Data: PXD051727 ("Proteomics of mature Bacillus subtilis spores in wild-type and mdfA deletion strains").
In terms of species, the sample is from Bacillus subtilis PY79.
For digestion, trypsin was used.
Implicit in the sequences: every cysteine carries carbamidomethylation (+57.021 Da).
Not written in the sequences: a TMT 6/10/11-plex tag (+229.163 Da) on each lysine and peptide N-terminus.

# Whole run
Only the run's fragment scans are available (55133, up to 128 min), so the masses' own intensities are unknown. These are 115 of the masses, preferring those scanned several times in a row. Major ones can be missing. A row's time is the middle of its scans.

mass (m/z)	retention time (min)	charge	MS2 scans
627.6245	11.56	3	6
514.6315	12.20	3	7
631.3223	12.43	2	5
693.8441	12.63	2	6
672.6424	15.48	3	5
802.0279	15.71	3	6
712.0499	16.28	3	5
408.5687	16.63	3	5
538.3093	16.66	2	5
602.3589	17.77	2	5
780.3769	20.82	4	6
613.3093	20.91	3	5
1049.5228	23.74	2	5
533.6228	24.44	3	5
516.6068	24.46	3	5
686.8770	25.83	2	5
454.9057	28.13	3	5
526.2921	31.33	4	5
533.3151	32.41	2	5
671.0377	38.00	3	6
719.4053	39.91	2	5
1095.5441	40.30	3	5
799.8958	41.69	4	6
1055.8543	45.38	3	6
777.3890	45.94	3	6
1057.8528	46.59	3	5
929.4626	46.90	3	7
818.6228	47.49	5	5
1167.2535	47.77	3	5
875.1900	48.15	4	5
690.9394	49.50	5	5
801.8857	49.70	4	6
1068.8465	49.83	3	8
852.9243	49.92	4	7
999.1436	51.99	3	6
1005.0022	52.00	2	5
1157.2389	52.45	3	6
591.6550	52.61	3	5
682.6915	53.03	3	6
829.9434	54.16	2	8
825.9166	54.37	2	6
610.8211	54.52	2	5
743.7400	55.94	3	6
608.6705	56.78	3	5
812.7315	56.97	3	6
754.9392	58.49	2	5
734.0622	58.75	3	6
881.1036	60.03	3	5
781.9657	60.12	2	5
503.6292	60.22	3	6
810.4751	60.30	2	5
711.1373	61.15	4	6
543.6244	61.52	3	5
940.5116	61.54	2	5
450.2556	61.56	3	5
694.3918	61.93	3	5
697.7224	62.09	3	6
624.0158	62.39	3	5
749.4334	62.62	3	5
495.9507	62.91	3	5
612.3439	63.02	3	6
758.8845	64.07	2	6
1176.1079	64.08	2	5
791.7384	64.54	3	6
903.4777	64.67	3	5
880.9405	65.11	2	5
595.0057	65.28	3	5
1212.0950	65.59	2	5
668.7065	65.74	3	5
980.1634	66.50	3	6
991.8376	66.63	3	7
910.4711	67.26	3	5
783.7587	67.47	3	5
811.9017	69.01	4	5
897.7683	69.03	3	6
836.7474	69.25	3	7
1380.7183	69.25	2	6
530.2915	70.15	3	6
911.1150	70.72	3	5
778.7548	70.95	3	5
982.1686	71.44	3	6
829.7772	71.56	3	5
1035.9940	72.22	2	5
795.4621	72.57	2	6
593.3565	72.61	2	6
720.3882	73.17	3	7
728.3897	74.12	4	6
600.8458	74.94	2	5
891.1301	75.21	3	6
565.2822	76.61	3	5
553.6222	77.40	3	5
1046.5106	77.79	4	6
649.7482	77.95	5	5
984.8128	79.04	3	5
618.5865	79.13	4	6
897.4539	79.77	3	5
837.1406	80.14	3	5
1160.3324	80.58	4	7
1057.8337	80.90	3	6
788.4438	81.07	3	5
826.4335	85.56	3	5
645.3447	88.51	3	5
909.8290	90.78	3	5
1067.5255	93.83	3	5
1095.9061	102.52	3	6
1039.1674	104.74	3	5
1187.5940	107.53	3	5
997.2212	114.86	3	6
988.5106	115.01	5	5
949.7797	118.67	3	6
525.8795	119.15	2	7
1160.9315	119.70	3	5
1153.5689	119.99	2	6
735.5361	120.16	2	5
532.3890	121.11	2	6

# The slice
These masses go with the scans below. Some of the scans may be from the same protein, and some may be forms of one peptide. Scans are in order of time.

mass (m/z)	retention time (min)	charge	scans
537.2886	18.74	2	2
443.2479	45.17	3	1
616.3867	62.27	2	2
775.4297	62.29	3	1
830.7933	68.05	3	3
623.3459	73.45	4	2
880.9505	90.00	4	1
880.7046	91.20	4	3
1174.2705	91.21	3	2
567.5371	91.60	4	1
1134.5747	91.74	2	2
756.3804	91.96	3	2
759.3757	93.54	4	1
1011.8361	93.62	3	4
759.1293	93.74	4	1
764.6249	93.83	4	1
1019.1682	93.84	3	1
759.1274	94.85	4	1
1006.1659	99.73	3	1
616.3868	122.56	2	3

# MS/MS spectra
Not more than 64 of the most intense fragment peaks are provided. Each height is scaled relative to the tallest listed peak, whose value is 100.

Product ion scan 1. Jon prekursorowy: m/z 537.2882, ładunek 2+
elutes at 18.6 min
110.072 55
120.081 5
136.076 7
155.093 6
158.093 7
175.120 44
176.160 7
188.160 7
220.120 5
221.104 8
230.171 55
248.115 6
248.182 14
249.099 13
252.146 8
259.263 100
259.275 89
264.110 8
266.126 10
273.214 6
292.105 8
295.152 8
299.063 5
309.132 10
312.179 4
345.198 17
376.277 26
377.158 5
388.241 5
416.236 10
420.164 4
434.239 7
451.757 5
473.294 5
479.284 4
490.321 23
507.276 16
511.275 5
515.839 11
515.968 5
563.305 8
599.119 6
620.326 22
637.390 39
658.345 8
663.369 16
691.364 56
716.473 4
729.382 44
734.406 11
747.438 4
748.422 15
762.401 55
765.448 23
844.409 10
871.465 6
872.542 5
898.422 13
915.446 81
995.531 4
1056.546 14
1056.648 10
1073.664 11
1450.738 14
Labelled peaks: 175.120 y1, 312.179 y2, 511.275 y5, 658.345 y6, 729.382 y7, 345.198 b1, 416.236 b2, 563.305 b3, 620.326 b4, 691.364 b5, 762.401 b6, 158.093 y1-NH3, 295.152 y2-NH3, 388.241 a2, 663.369 a5, 734.406 a6, 110.072 imm H, 120.081 imm F, 230.171 intact tag
Top candidate: DAFGAAHR, secure
From: Phosphoglycerate kinase (pgk, P40924)

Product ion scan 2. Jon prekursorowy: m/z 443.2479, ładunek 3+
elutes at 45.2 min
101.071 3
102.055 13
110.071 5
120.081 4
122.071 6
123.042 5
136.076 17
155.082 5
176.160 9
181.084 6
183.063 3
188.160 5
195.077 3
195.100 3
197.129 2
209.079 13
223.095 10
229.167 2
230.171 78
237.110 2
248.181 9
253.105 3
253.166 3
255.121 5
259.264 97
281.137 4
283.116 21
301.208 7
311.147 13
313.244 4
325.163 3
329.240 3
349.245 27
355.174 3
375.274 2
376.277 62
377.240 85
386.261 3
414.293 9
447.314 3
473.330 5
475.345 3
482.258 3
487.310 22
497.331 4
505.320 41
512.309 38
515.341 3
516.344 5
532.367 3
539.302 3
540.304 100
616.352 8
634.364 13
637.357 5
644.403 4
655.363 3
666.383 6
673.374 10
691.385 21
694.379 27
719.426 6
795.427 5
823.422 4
Labelled peaks: 376.277 y1, 505.320 y2, 253.166 y2^2, 634.364 y3, 691.385 y4, 377.240 b1, 540.304 b2, 637.357 b3, 694.379 b4, 823.422 b5, 487.310 y2-H2O, 616.352 y3-H2O, 673.374 y4-H2O, 349.245 a1, 512.309 a2, 666.383 a4, 795.427 a5, 155.082 internal PG, 102.055 imm E, 120.081 imm F, 136.076 imm Y, 230.171 intact tag
Top candidate: FYPGEEK, secure
From: Phosphoglycerate kinase (pgk, P40924)

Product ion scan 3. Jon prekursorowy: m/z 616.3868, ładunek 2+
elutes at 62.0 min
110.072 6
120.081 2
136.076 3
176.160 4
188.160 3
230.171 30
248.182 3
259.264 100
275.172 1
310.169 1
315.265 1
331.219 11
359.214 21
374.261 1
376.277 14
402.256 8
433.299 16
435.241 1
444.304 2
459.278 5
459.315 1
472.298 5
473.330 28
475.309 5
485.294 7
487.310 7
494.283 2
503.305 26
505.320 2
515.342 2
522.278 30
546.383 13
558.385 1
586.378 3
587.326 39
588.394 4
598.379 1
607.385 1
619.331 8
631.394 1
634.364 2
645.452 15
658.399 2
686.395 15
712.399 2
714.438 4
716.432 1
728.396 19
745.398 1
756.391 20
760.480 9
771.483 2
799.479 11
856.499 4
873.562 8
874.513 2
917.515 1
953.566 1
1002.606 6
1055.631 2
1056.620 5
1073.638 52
Labelled peaks: 376.277 y1, 433.299 y2, 546.383 y3, 645.452 y4, 760.480 y5, 873.562 y6, 359.214 b1, 472.298 b2, 587.326 b3, 686.395 b4, 799.479 b5, 856.499 b6, 331.219 a1, 444.304 a2, 658.399 a4, 771.483 a5, 607.385 p-H2O^2, 230.171 intact tag
Top candidate: ELDVLGK, secure
From: Phosphoglycerate kinase (pgk, P40924)

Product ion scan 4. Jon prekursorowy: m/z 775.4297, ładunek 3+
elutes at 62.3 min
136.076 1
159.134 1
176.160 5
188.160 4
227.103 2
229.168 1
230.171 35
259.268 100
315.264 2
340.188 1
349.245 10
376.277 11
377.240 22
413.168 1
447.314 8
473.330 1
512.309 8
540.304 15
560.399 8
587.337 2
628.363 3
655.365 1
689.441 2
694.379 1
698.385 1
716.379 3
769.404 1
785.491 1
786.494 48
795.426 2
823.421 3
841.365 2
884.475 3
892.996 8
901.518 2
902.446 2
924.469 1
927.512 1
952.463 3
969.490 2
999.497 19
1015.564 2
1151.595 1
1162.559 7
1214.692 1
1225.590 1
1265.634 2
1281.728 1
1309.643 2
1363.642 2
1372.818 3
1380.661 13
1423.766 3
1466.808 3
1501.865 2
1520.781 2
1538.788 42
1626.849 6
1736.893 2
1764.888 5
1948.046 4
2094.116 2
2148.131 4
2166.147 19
Against scan 2, the neutral mass is about 996.55 Da heavier. Shared peaks include that scan's b1, b2, b4, b5 and y1. Shifted by that mass: that scan's y2 to 1501.865 (y9 here).
Labelled peaks: 376.277 y1, 447.314 y2, 560.399 y3, 689.441 y4, 786.494 y5, 901.518 y6, 1015.564 y7, 1372.818 y8, 1501.865 y9, 892.996 y12^2, 1948.046 y13, 377.240 b1, 540.304 b2, 694.379 b4, 823.421 b5, 952.463 b6, 655.365 b7^2, 1423.766 b8, 1538.788 b9, 1764.888 b11, 884.475 y12-NH3^2, 1520.781 b9-H2O, 349.245 a1, 512.309 a2, 795.426 a5, 924.469 a6, 1736.893 a11, 227.103 internal PE, 340.188 internal PEL, 413.168 internal PGEE, 587.337 internal KND, 716.379 internal EKND, 136.076 imm Y, 230.171 intact tag
Top candidate: FYPGEEKNDPELAK, secure
From: Phosphoglycerate kinase (pgk, P40924)

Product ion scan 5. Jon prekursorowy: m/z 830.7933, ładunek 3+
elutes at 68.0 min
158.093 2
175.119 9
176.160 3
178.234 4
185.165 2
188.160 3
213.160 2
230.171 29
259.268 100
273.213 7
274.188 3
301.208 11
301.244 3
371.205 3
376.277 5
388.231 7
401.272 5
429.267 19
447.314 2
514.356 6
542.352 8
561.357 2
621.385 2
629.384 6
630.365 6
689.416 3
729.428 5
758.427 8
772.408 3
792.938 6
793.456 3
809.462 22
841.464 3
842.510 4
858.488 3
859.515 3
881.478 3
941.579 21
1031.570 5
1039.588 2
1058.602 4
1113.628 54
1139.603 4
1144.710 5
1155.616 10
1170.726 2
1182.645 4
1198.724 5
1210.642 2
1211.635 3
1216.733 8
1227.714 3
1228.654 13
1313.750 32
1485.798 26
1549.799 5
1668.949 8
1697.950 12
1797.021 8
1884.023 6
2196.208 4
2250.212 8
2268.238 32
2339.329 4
Labelled peaks: 175.119 y1, 274.188 y2, 388.231 y3, 630.365 y5, 729.428 y6, 842.510 y7, 941.579 y8, 1113.628 y10, 1228.654 y11, 793.456 y12^2, 301.208 b1, 429.267 b2, 542.352 b3, 629.384 b4, 758.427 b5, 1549.799 b10, 881.478 b12^2, 158.093 y1-NH3, 371.205 y3-NH3, 1039.588 y9-NH3, 1210.642 y11-H2O, 1211.635 y11-NH3, 1668.949 y13-CH4SO, 841.464 b6-CH4SO, 1198.724 b7-CH4SO, 1313.750 b8-CH4SO, 1485.798 b10-CH4SO, 1697.950 b12-CH4SO, 1797.021 b13-CH4SO, 273.213 a1, 401.272 a2, 514.356 a3, 809.462 p-CH4SO^3, 230.171 intact tag
Top candidate: AQISEM[Oxidation]KDGDVLVLENVR, secure
From: Phosphoglycerate kinase (pgk, P40924)

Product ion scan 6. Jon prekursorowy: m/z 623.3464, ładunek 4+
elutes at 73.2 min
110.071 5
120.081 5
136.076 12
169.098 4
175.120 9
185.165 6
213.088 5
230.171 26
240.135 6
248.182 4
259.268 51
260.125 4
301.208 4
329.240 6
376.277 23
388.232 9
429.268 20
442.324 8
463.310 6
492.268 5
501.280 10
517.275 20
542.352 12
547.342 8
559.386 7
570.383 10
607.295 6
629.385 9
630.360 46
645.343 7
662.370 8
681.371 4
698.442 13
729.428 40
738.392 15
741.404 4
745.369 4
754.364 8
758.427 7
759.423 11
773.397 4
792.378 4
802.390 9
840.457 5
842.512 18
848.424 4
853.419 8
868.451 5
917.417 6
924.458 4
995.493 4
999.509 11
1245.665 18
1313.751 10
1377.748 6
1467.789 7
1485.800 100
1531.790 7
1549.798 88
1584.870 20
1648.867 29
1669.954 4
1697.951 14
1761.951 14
Same neutral mass as scan 5, in a different charge state, but 5 min later. The peaks in common include scan 5's b4, b5, b10, y1, y3, y5, y6 and y7.
Labelled peaks: 175.120 y1, 388.232 y3, 517.275 y4, 630.360 y5, 729.428 y6, 842.512 y7, 301.208 b1, 429.268 b2, 542.352 b3, 629.385 b4, 758.427 b5, 1377.748 b8, 1549.798 b10, 1648.867 b11, 1761.951 b12, 741.404 b5-NH3, 1313.751 b8-CH4SO, 1485.800 b10-CH4SO, 1531.790 b10-H2O, 1584.870 b11-CH4SO, 1697.951 b12-CH4SO, 645.343 internal KDGD, 230.171 intact tag
Top candidate: AQISEM[Oxidation]KDGDVLVLENVR, secure
From: Phosphoglycerate kinase (pgk, P40924)

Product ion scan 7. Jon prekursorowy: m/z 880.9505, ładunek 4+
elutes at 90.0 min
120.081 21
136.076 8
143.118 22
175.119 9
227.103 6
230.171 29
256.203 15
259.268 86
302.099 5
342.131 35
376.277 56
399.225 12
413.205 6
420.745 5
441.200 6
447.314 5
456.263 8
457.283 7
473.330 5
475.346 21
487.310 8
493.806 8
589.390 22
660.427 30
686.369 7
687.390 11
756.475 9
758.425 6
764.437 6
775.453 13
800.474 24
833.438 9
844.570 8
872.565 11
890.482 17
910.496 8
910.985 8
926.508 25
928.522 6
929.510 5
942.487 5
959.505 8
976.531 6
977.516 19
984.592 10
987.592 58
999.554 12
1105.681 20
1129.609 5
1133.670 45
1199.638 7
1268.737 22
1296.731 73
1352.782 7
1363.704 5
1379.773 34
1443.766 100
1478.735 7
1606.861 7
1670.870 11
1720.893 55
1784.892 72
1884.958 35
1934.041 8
Labelled peaks: 376.277 y1, 475.346 y2, 589.390 y3, 660.427 y4, 775.453 y5, 890.482 y6, 977.516 y7, 872.565 b4, 493.806 b5^2, 1133.670 b6, 1296.731 b7, 1443.766 b8, 1784.892 b11, 942.487 b12^2, 758.425 y5-NH3, 959.505 y7-H2O, 756.475 b3-NH3, 1379.773 b8-CH4SO, 1720.893 b11-CH4SO, 844.570 a4, 1105.681 a6, 1268.737 a7, 227.103 internal PE, 302.099 internal ADD, 342.131 internal PED, 399.225 internal LVAD, 441.200 internal PEDV, 120.081 imm F, 136.076 imm Y, 230.171 intact tag
Top candidate: EKGVNFYM[Oxidation]PEDVLVADDFSN[Deamidated]DANVK, secure
From: Phosphoglycerate kinase (pgk, P40924)

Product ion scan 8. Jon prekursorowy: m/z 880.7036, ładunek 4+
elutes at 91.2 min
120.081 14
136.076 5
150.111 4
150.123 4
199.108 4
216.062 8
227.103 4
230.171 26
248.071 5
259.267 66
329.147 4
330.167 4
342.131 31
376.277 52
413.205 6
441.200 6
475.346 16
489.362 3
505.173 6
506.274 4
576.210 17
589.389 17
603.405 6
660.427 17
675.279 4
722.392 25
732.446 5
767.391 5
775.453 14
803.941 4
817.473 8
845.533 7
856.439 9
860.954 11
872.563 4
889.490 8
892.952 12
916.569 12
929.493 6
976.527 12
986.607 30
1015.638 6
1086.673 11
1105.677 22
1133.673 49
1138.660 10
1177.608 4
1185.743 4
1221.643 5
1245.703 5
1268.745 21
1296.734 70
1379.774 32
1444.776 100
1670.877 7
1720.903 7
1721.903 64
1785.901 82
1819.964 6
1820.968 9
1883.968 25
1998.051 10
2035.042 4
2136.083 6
Against scan 7, this peptide measures about 0.99 Da lighter. The peaks in common include scan 7's b4, b6, b7, y1, y2, y3, y4 and y5. Shifted by that mass: that scan's y6 to 889.490, y7 to 976.527.
Labelled peaks: 376.277 y1, 475.346 y2, 589.389 y3, 660.427 y4, 775.453 y5, 889.490 y6, 976.527 y7, 872.563 b4, 986.607 b5, 1133.673 b6, 1296.734 b7, 722.392 b8^2, 892.952 b11^2, 1883.968 b12, 1379.774 b8-CH4SO, 1720.903 b11-CH4SO, 1819.964 b12-CH4SO, 1105.677 a6, 1268.745 a7, 342.131 internal PED, 441.200 internal PEDV, 120.081 imm F, 136.076 imm Y, 230.171 intact tag, 1820.968 b12-CH4SO 13C
Top candidate: EKGVNFYM[Oxidation]PEDVLVADDFSNDANVK, secure
From: Phosphoglycerate kinase (pgk, P40924)

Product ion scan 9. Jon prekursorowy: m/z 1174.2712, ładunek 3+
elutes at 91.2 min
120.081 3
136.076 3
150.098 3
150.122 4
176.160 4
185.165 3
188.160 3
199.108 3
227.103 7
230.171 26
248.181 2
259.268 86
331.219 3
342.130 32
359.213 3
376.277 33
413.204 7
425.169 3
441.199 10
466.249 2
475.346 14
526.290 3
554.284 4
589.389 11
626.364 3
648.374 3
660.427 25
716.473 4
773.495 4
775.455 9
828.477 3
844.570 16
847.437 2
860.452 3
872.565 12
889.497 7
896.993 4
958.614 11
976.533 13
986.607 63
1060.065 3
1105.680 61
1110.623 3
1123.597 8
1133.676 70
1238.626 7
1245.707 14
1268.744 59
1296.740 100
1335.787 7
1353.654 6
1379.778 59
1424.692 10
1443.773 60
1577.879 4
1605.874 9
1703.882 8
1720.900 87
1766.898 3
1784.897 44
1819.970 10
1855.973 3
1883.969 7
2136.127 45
Labelled peaks: 376.277 y1, 475.346 y2, 589.389 y3, 660.427 y4, 775.455 y5, 889.497 y6, 976.533 y7, 1123.597 y8, 1238.626 y9, 1353.654 y10, 1424.692 y11, 359.213 b1, 716.473 b2, 773.495 b3, 872.565 b4, 986.607 b5, 1133.676 b6, 1296.740 b7, 1443.773 b8, 1784.897 b11, 1883.969 b12, 1379.778 b8-CH4SO, 1605.874 b10-CH4SO, 1720.900 b11-CH4SO, 1766.898 b11-H2O, 1819.970 b12-CH4SO, 331.219 a1, 844.570 a4, 958.614 a5, 1105.680 a6, 1268.744 a7, 1855.973 a12, 199.108 internal PE-CO, 227.103 internal PE, 342.130 internal PED, 441.199 internal PEDV, 554.284 internal PEDVL, 120.081 imm F, 136.076 imm Y, 230.171 intact tag
Top candidate: EKGVNFYM[Oxidation]PEDVLVADDFSNDANVK as its M+1 isotope, secure
From: Phosphoglycerate kinase (pgk, P40924)

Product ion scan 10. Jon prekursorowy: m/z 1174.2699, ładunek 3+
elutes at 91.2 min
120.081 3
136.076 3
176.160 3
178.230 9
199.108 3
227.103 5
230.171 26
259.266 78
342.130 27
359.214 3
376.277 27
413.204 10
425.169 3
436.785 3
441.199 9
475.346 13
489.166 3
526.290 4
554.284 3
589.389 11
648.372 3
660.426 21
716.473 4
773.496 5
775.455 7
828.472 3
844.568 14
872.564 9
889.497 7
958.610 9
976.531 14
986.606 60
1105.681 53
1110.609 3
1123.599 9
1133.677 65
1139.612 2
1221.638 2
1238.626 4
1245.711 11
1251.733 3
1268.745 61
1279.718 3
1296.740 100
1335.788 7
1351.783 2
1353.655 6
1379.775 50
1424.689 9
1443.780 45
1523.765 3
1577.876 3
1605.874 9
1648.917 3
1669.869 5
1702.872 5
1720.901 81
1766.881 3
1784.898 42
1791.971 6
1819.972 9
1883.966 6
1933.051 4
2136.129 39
Labelled peaks: 376.277 y1, 475.346 y2, 589.389 y3, 660.426 y4, 775.455 y5, 889.497 y6, 976.531 y7, 1123.599 y8, 1238.626 y9, 1353.655 y10, 1424.689 y11, 1523.765 y12, 359.214 b1, 716.473 b2, 773.496 b3, 872.564 b4, 436.785 b4^2, 986.606 b5, 1133.677 b6, 1296.740 b7, 1443.780 b8, 1669.869 b10, 1784.898 b11, 1883.966 b12, 1279.718 b7-NH3, 1379.775 b8-CH4SO, 1605.874 b10-CH4SO, 1720.901 b11-CH4SO, 1766.881 b11-H2O, 1819.972 b12-CH4SO, 1933.051 b13-CH4SO, 844.568 a4, 958.610 a5, 1105.681 a6, 1268.745 a7, 199.108 internal PE-CO, 227.103 internal PE, 342.130 internal PED, 441.199 internal PEDV, 489.166 internal M[Oxidation]PED, 554.284 internal PEDVL, 120.081 imm F, 136.076 imm Y, 230.171 intact tag
Top candidate: EKGVNFYM[Oxidation]PEDVLVADDFSNDANVK as its M+1 isotope, secure
From: Phosphoglycerate kinase (pgk, P40924)

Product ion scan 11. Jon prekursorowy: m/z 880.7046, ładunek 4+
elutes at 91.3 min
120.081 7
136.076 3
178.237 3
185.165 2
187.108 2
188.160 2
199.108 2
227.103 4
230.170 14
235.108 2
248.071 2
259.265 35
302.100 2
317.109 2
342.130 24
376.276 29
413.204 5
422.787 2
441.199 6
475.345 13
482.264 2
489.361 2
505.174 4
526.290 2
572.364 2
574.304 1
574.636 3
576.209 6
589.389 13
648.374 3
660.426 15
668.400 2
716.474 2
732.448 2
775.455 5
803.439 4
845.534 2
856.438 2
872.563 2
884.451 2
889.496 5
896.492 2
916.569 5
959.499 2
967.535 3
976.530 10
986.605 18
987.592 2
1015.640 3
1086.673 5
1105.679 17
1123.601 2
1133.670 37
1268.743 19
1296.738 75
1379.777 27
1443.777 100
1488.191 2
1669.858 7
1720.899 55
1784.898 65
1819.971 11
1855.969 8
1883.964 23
The same precursor as scan 8 and at about the same time. Shared peaks include scan 8's b12, y1, y2, y3, y4, y5, y6 and y7.
Labelled peaks: 376.276 y1, 475.345 y2, 589.389 y3, 660.426 y4, 775.455 y5, 889.496 y6, 976.530 y7, 1123.601 y8, 716.474 b2, 872.563 b4, 986.605 b5, 1133.670 b6, 1296.738 b7, 1443.777 b8, 1669.858 b10, 1784.898 b11, 1883.964 b12, 572.364 y3-NH3, 959.499 y7-NH3, 1379.777 b8-CH4SO, 1720.899 b11-CH4SO, 1819.971 b12-CH4SO, 1105.679 a6, 1268.743 a7, 1855.969 a12, 199.108 internal PE-CO, 227.103 internal PE, 235.108 internal FS, 302.100 internal ADD, 317.109 internal SND, 342.130 internal PED, 441.199 internal PEDV, 120.081 imm F, 136.076 imm Y, 230.170 intact tag
Top candidate: EKGVNFYM[Oxidation]PEDVLVADDFSNDANVK, secure
From: Phosphoglycerate kinase (pgk, P40924)

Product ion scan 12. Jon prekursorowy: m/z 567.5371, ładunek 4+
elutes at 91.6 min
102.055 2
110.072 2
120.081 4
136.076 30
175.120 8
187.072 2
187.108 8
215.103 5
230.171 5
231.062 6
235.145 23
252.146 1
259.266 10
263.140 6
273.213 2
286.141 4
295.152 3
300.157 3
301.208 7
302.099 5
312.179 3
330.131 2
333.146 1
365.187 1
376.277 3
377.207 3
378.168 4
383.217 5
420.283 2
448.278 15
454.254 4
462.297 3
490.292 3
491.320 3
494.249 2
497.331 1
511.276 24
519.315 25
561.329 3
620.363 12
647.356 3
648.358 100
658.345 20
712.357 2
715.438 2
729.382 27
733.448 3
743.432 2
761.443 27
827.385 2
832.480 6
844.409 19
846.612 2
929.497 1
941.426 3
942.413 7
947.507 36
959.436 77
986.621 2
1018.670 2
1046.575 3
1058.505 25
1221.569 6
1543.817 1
Compared with scan 1, this peptide measures about 1193.56 Da heavier. Shared peaks include scan 1's y1, y2, y5, y6 and y7.
Labelled peaks: 175.120 y1, 312.179 y2, 383.217 y3, 454.254 y4, 511.276 y5, 658.345 y6, 729.382 y7, 844.409 y8, 959.436 y9, 1058.505 y10, 1221.569 y11, 301.208 b1, 448.278 b2, 519.315 b3, 648.358 b4, 761.443 b5, 832.480 b6, 947.507 b7, 1046.575 b8, 295.152 y2-NH3, 494.249 y5-NH3, 712.357 y7-NH3, 827.385 y8-NH3, 941.426 y9-H2O, 942.413 y9-NH3, 743.432 b5-H2O, 929.497 b7-H2O, 273.213 a1, 420.283 a2, 491.320 a3, 620.363 a4, 733.448 a5, 187.072 internal AD, 187.108 internal DV-CO, 215.103 internal DV, 231.062 internal N[Deamidated]D, 235.145 internal VY-CO, 263.140 internal VY, 286.141 internal ADV, 300.157 internal LAD, 302.099 internal N[Deamidated]DA, 330.131 internal VN[Deamidated]D, 378.168 internal DVY, 102.055 imm E, 110.072 imm H, 120.081 imm F, 136.076 imm Y, 230.171 intact tag
Top candidate: AFAELADVYVN[Deamidated]DAFGAAHR, secure
From: Phosphoglycerate kinase (pgk, P40924)

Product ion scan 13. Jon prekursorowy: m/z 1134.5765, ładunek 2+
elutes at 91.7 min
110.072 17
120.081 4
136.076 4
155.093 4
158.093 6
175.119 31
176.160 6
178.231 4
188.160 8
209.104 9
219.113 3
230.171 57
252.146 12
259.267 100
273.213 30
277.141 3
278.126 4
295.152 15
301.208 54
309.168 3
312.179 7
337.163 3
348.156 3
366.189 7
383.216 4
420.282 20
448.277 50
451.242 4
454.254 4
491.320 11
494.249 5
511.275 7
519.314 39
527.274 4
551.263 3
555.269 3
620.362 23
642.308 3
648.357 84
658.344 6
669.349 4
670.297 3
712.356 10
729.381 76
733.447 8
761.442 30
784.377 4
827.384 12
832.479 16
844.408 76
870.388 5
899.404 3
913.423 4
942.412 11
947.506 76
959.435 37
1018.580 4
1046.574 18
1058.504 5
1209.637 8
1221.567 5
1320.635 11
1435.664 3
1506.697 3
Labelled peaks: 175.119 y1, 312.179 y2, 383.216 y3, 454.254 y4, 511.275 y5, 658.344 y6, 729.381 y7, 844.408 y8, 959.435 y9, 1058.504 y10, 1221.567 y11, 1320.635 y12, 1435.664 y13, 1506.697 y14, 301.208 b1, 448.277 b2, 519.314 b3, 648.357 b4, 761.442 b5, 832.479 b6, 947.506 b7, 1046.574 b8, 1209.637 b9, 158.093 y1-NH3, 295.152 y2-NH3, 366.189 y3-NH3, 494.249 y5-NH3, 712.356 y7-NH3, 827.384 y8-NH3, 942.412 y9-NH3, 273.213 a1, 420.282 a2, 491.320 a3, 620.362 a4, 733.447 a5, 1018.580 a8, 209.104 internal AH, 219.113 internal FA, 337.163 internal GAAH, 348.156 internal FAE, 110.072 imm H, 120.081 imm F, 136.076 imm Y, 230.171 intact tag
Top candidate: AFAELADVYVN[Deamidated]DAFGAAHR as its M+1 isotope, probable
From: Phosphoglycerate kinase (pgk, P40924)

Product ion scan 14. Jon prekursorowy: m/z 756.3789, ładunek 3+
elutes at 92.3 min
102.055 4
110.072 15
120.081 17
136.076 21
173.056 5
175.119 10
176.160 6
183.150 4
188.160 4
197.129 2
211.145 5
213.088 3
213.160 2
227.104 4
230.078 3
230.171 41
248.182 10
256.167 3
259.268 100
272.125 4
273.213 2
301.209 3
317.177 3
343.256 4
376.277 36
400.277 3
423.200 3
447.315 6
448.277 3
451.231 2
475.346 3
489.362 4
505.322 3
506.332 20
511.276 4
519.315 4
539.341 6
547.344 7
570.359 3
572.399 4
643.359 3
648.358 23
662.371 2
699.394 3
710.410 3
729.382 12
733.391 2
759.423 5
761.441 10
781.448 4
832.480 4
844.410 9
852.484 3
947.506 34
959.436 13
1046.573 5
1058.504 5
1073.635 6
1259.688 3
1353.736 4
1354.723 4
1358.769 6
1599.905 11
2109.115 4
The same neutral mass as scan 12, at another charge. Recurring here: scan 12's b7, b8, y1, y5, y7, y8, y9 and y10.
Labelled peaks: 175.119 y1, 511.276 y5, 729.382 y7, 844.410 y8, 959.436 y9, 1058.504 y10, 301.209 b1, 448.277 b2, 519.315 b3, 648.358 b4, 761.441 b5, 832.480 b6, 947.506 b7, 1046.573 b8, 273.213 a1, 102.055 imm E, 110.072 imm H, 120.081 imm F, 136.076 imm Y, 230.171 intact tag
Top candidate: AFAELADVYVN[Deamidated]DAFGAAHR, secure
From: Phosphoglycerate kinase (pgk, P40924)

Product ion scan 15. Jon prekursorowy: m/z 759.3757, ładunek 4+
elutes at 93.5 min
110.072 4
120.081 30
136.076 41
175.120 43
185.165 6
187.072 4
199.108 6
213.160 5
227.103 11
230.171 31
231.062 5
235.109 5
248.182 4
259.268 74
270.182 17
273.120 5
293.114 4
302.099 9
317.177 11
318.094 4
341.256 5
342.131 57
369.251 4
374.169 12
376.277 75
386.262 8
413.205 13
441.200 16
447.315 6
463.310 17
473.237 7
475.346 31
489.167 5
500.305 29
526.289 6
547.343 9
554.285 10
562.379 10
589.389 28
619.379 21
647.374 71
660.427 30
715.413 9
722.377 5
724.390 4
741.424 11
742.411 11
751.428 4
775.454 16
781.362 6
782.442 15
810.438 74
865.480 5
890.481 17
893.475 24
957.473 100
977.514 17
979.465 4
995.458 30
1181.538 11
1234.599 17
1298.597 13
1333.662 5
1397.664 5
Compared with scan 7, the neutral mass is about 486.30 Da lighter. Recurring here: that scan's y1, y2, y3, y4, y5, y6 and y7. Moved by the same mass: that scan's b4 to 386.262 (b2 here), b6 to 647.374 (b4 here), b7 to 810.438 (b5 here), b8 to 957.473 (b6 here), b11 to 1298.597 (b9 here).
Labelled peaks: 376.277 y1, 475.346 y2, 589.389 y3, 660.427 y4, 775.454 y5, 890.481 y6, 977.514 y7, 386.262 b2, 500.305 b3, 647.374 b4, 810.438 b5, 957.473 b6, 1298.597 b9, 1397.664 b10, 554.285 y8-NH3^2, 893.475 b6-CH4SO, 1234.599 b9-CH4SO, 1333.662 b10-CH4SO, 619.379 a4, 782.442 a5, 185.165 internal VL-CO, 187.072 internal AD, 199.108 internal PE-CO, 213.160 internal VL, 227.103 internal PE, 231.062 internal DD, 235.109 internal FS, 302.099 internal ADD, 318.094 internal SN[Deamidated]D, 342.131 internal PED, 441.200 internal PEDV, 489.167 internal M[Oxidation]PED, 120.081 imm F, 136.076 imm Y, 230.171 intact tag
Top candidate: GVNFYM[Oxidation]PEDVLVADDFSN[Deamidated]DANVK, secure
From: Phosphoglycerate kinase (pgk, P40924)

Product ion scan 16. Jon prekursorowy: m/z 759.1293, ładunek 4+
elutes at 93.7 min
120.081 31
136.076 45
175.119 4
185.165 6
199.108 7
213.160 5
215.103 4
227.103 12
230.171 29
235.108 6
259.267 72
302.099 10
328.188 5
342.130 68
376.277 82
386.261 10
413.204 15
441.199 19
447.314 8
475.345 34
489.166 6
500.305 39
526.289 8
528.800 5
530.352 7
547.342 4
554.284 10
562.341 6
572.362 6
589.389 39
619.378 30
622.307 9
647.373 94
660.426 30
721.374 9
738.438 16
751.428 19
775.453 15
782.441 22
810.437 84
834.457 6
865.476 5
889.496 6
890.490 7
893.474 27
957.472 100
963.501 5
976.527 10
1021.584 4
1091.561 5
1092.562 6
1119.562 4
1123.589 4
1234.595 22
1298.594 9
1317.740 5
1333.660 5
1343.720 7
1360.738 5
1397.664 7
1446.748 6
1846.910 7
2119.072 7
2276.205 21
Compared with scan 15, this peptide measures about 0.99 Da lighter. The peaks in common include scan 15's b6, b9, b10, y1, y2, y3, y4 and y5. Moved by the same mass: that scan's y6 to 889.496, y7 to 976.527.
Labelled peaks: 376.277 y1, 475.345 y2, 589.389 y3, 660.426 y4, 775.453 y5, 889.496 y6, 976.527 y7, 1123.589 y8, 386.261 b2, 500.305 b3, 647.373 b4, 810.437 b5, 957.472 b6, 1298.594 b9, 1397.664 b10, 572.362 y3-NH3, 893.474 b6-CH4SO, 1119.562 b8-CH4SO, 1234.595 b9-CH4SO, 1333.660 b10-CH4SO, 1446.748 b11-CH4SO, 1846.910 b15-CH4SO, 619.378 a4, 782.441 a5, 185.165 internal VL-CO, 199.108 internal PE-CO, 213.160 internal VL, 215.103 internal DV, 227.103 internal PE, 235.108 internal FS, 302.099 internal ADD, 328.188 internal DVL, 342.130 internal PED, 441.199 internal PEDV, 489.166 internal M[Oxidation]PED, 554.284 internal PEDVL, 120.081 imm F, 136.076 imm Y, 230.171 intact tag
Top candidate: GVNFYM[Oxidation]PEDVLVADDFSNDANVK, secure
From: Phosphoglycerate kinase (pgk, P40924)

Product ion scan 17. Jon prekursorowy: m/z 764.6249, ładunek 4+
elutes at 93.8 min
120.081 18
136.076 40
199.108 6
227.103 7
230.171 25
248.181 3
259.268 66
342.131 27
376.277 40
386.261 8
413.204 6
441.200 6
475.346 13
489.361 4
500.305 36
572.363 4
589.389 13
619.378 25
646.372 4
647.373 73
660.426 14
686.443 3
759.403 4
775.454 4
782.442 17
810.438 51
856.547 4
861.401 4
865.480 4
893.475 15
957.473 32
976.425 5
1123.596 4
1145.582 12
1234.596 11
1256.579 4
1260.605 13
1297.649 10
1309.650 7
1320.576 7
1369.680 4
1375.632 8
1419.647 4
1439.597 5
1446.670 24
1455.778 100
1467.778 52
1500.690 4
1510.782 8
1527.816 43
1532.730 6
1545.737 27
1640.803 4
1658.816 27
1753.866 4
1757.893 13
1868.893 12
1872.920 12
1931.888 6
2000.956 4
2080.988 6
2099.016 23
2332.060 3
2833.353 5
Against scan 16, the neutral mass is about 21.98 Da heavier. The peaks in common include that scan's b5, b6, y1, y2, y3, y4, y5 and y8.
Labelled peaks: 376.277 y1, 475.346 y2, 589.389 y3, 660.426 y4, 775.454 y5, 1123.596 y8, 1375.632 y10, 1446.670 y11, 1545.737 y12, 1658.816 y13, 1757.893 y14, 1872.920 y15, 2099.016 y17, 386.261 b2, 500.305 b3, 647.373 b4, 810.438 b5, 957.473 b6, 572.363 y3-NH3, 1640.803 y13-H2O, 893.475 b6-CH4SO, 1234.596 b9-CH4SO, 1753.866 b14-CH4SO, 1868.893 b15-CH4SO, 2332.060 b19-CH4SO, 619.378 a4, 782.442 a5, 199.108 internal PE-CO, 227.103 internal PE, 342.131 internal PED, 441.200 internal PEDV, 120.081 imm F, 136.076 imm Y, 230.171 intact tag
Top candidate: GVNFYM[Oxidation]PEDVLVADDFSNDANVK with a sodium ion in place of a proton (+21.982 Da); the site is not settled, probable
From: Phosphoglycerate kinase (pgk, P40924)

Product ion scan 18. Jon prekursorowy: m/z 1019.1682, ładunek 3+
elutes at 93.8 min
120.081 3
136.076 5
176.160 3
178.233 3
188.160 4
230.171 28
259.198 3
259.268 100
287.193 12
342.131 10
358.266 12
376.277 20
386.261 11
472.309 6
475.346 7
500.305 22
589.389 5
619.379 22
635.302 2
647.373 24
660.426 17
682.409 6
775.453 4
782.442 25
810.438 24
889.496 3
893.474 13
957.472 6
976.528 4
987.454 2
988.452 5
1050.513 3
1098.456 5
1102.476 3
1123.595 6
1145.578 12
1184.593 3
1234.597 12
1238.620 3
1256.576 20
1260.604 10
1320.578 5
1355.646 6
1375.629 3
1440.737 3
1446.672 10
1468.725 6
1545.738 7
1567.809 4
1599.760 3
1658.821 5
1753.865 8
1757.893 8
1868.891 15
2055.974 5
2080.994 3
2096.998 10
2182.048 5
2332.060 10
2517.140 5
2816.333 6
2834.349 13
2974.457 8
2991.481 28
The same neutral mass as scan 17, at another charge and at about the same time. A modification may sit on another residue here, which would move the fragments between the two sites. Recurring here: that scan's y4, y5, y8, y10, y11, y12, y13 and y14.
Labelled peaks: 376.277 y1, 475.346 y2, 589.389 y3, 660.426 y4, 775.453 y5, 889.496 y6, 976.528 y7, 1123.595 y8, 1260.604 y9, 1375.629 y10, 1446.672 y11, 1545.738 y12, 1658.821 y13, 1757.893 y14, 287.193 b1, 386.261 b2, 500.305 b3, 647.373 b4, 810.438 b5, 957.472 b6, 2080.994 y17-H2O, 2182.048 y18-CH4SO, 893.474 b6-CH4SO, 1234.597 b9-CH4SO, 1868.891 b15-CH4SO, 2332.060 b19-CH4SO, 2517.140 b21-CH4SO, 259.198 a1, 358.266 a2, 472.309 a3, 619.379 a4, 782.442 a5, 342.131 internal PED, 120.081 imm F, 136.076 imm Y, 230.171 intact tag
Top candidate: GVNFYM[Oxidation]PEDVLVADDFSNDANVK + a sodium ion in place of a proton (+21.982 Da) (site open), probable
From: Phosphoglycerate kinase (pgk, P40924)

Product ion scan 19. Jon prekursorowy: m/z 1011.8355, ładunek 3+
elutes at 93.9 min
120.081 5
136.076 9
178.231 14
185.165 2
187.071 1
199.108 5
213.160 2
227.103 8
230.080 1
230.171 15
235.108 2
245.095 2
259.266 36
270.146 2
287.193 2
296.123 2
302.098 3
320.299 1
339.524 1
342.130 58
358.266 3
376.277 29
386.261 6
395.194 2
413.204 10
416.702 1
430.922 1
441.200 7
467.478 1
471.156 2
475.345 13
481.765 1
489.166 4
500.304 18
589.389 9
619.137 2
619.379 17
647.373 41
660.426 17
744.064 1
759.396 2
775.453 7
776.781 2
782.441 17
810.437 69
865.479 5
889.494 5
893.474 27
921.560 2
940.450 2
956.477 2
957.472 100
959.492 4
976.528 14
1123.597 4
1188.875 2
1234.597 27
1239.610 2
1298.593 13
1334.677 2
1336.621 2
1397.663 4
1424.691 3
The same neutral mass as scan 16, at another charge and at about the same time. The peaks in common include scan 16's y1, y2, y3, y4, y5, y6, y7 and y8.
Labelled peaks: 376.277 y1, 475.345 y2, 589.389 y3, 660.426 y4, 775.453 y5, 889.494 y6, 976.528 y7, 1123.597 y8, 1424.691 y11, 287.193 b1, 386.261 b2, 500.304 b3, 647.373 b4, 810.437 b5, 957.472 b6, 1298.593 b9, 1397.663 b10, 1336.621 y10-NH3, 893.474 b6-CH4SO, 940.450 b6-NH3, 1234.597 b9-CH4SO, 358.266 a2, 619.379 a4, 782.441 a5, 185.165 internal VL-CO, 187.071 internal AD, 199.108 internal PE-CO, 213.160 internal VL, 227.103 internal PE, 235.108 internal FS, 245.095 internal M[Oxidation]P, 302.098 internal ADD, 342.130 internal PED, 441.200 internal PEDV, 489.166 internal M[Oxidation]PED, 120.081 imm F, 136.076 imm Y, 230.171 intact tag
Top candidate: GVNFYM[Oxidation]PEDVLVADDFSNDANVK, secure
From: Phosphoglycerate kinase (pgk, P40924)

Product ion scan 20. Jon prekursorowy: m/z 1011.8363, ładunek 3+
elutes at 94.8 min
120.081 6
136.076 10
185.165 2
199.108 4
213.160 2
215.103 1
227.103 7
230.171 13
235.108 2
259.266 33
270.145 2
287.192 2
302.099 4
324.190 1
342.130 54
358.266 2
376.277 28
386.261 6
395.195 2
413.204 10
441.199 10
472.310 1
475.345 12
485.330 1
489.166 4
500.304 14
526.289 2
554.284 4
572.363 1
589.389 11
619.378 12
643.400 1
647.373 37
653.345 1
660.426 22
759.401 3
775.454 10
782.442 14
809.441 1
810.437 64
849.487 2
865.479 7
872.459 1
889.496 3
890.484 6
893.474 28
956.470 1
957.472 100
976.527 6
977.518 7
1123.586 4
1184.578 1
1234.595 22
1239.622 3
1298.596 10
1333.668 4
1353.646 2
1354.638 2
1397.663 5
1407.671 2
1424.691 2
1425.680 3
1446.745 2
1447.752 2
Same neutral mass as scan 16, in a different charge state. The peaks in common include that scan's b10, y1, y2, y3, y4, y5, y6 and y7.
Labelled peaks: 376.277 y1, 475.345 y2, 589.389 y3, 660.426 y4, 775.454 y5, 889.496 y6, 976.527 y7, 1353.646 y10, 1424.691 y11, 287.192 b1, 386.261 b2, 500.304 b3, 647.373 b4, 810.437 b5, 957.472 b6, 1298.596 b9, 1397.663 b10, 572.363 y3-NH3, 643.400 y4-NH3, 1407.671 y11-NH3, 893.474 b6-CH4SO, 1234.595 b9-CH4SO, 1333.668 b10-CH4SO, 1446.745 b11-CH4SO, 358.266 a2, 472.310 a3, 619.378 a4, 782.442 a5, 185.165 internal VL-CO, 199.108 internal PE-CO, 213.160 internal VL, 215.103 internal DV, 227.103 internal PE, 235.108 internal FS, 302.099 internal ADD, 342.130 internal PED, 441.199 internal PEDV, 489.166 internal M[Oxidation]PED, 554.284 internal PEDVL, 120.081 imm F, 136.076 imm Y, 230.171 intact tag, 1354.638 y10 13C, 1447.752 b11-CH4SO 13C
Top candidate: GVNFYM[Oxidation]PEDVLVADDFSNDANVK, secure
From: Phosphoglycerate kinase (pgk, P40924)

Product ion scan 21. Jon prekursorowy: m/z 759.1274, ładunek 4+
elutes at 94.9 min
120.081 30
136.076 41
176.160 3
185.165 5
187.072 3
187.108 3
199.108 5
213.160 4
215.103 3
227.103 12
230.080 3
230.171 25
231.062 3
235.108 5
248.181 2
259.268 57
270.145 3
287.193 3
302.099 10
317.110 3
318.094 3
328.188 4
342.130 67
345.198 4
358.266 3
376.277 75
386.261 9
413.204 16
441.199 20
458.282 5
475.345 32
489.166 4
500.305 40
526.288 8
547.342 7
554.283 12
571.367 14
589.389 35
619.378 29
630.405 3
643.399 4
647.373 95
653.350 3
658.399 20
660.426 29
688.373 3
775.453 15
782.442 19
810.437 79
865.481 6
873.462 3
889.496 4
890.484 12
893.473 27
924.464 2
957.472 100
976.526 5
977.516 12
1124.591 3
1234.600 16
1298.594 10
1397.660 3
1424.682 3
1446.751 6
Same neutral mass as scan 19, in a different charge state. Recurring here: scan 19's y1, y2, y3, y4, y5, y6, y7 and y11.
Labelled peaks: 376.277 y1, 475.345 y2, 589.389 y3, 660.426 y4, 775.453 y5, 889.496 y6, 976.526 y7, 1424.682 y11, 287.193 b1, 386.261 b2, 500.305 b3, 647.373 b4, 810.437 b5, 957.472 b6, 1298.594 b9, 1397.660 b10, 643.399 y4-NH3, 893.473 b6-CH4SO, 1234.600 b9-CH4SO, 1446.751 b11-CH4SO, 358.266 a2, 619.378 a4, 782.442 a5, 185.165 internal VL-CO, 187.072 internal AD, 187.108 internal DV-CO, 199.108 internal PE-CO, 213.160 internal VL, 215.103 internal DV, 227.103 internal PE, 230.080 internal ND, 231.062 internal DD, 235.108 internal FS, 302.099 internal ADD, 317.110 internal SND, 328.188 internal DVL, 342.130 internal PED, 441.199 internal PEDV, 489.166 internal M[Oxidation]PED, 554.283 internal PEDVL, 653.350 internal PEDVLV, 120.081 imm F, 136.076 imm Y, 230.171 intact tag
Top candidate: GVNFYM[Oxidation]PEDVLVADDFSNDANVK, secure
From: Phosphoglycerate kinase (pgk, P40924)

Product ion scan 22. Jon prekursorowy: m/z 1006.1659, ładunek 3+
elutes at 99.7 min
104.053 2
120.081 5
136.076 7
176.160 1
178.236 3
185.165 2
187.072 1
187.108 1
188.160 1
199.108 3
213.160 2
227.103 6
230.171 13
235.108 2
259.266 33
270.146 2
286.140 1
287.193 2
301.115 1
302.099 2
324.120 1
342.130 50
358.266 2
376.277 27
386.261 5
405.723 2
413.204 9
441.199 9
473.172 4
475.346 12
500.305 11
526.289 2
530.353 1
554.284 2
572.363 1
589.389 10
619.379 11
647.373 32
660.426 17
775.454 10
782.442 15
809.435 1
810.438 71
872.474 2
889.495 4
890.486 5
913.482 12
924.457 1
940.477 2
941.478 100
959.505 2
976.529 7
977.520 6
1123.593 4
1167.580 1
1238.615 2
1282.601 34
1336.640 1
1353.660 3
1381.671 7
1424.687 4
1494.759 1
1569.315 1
Labelled peaks: no assignments
Top candidate: no confident match

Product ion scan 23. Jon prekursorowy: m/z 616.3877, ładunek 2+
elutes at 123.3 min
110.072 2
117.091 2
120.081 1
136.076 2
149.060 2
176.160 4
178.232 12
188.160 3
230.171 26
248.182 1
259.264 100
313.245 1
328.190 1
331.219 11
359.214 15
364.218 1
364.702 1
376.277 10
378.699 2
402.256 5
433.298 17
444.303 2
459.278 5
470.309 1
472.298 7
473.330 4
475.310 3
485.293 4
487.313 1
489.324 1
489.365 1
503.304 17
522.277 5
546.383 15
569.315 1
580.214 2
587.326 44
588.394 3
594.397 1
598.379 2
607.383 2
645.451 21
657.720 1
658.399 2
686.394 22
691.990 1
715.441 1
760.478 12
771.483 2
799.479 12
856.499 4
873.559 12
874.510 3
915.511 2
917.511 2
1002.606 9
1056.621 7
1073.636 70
Same precursor as scan 3, but 61 min later. The peaks in common include that scan's b5, b6, y1, y2, y3, y4, y5 and y6.
Labelled peaks: 376.277 y1, 433.298 y2, 546.383 y3, 645.451 y4, 760.478 y5, 873.559 y6, 359.214 b1, 472.298 b2, 587.326 b3, 686.394 b4, 799.479 b5, 856.499 b6, 569.315 b3-H2O, 331.219 a1, 444.303 a2, 658.399 a4, 771.483 a5, 607.383 p-H2O^2, 328.190 internal LDV, 230.171 intact tag
Top candidate: ELDVLGK, secure
From: Phosphoglycerate kinase (pgk, P40924)

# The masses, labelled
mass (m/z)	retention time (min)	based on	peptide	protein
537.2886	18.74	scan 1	DAFGAAHR	pgk
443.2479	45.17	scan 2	FYPGEEK	pgk
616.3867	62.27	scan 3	ELDVLGK	pgk
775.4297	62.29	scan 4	FYPGEEKNDPELAK	pgk
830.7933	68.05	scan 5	AQISEM[Oxidation]KDGDVLVLENVR	pgk
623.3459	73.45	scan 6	AQISEM[Oxidation]KDGDVLVLENVR	pgk
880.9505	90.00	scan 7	EKGVNFYM[Oxidation]PEDVLVADDFSN[Deamidated]DANVK	pgk
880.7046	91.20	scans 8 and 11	EKGVNFYM[Oxidation]PEDVLVADDFSNDANVK	pgk
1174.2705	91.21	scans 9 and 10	EKGVNFYM[Oxidation]PEDVLVADDFSNDANVK as its M+1 isotope	pgk
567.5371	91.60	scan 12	AFAELADVYVN[Deamidated]DAFGAAHR	pgk
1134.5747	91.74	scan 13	AFAELADVYVN[Deamidated]DAFGAAHR as its M+1 isotope	pgk
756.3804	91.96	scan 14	AFAELADVYVN[Deamidated]DAFGAAHR	pgk
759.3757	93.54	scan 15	GVNFYM[Oxidation]PEDVLVADDFSN[Deamidated]DANVK	pgk
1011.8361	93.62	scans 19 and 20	GVNFYM[Oxidation]PEDVLVADDFSNDANVK	pgk
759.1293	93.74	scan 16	GVNFYM[Oxidation]PEDVLVADDFSNDANVK	pgk
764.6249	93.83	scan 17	GVNFYM[Oxidation]PEDVLVADDFSNDANVK, carrying a sodium ion in place of a proton (+21.982 Da) at an undetermined site	pgk
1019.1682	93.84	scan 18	GVNFYM[Oxidation]PEDVLVADDFSNDANVK, carrying a sodium ion in place of a proton (+21.982 Da) at an undetermined site	pgk
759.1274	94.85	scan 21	GVNFYM[Oxidation]PEDVLVADDFSNDANVK	pgk
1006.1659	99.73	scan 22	no label	-
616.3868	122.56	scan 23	ELDVLGK	pgk

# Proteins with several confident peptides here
- Scans 1, 2, 3, 4, 5, 6, 7, 8, 9, 10, 11, 12, 13, 14, 15, 16, 17, 18, 19, 20, 21 and 23: 8 peptides of Phosphoglycerate kinase (pgk, P40924). These scans cover residues 101-151, 174-180 and 255-279 of its 394 residues.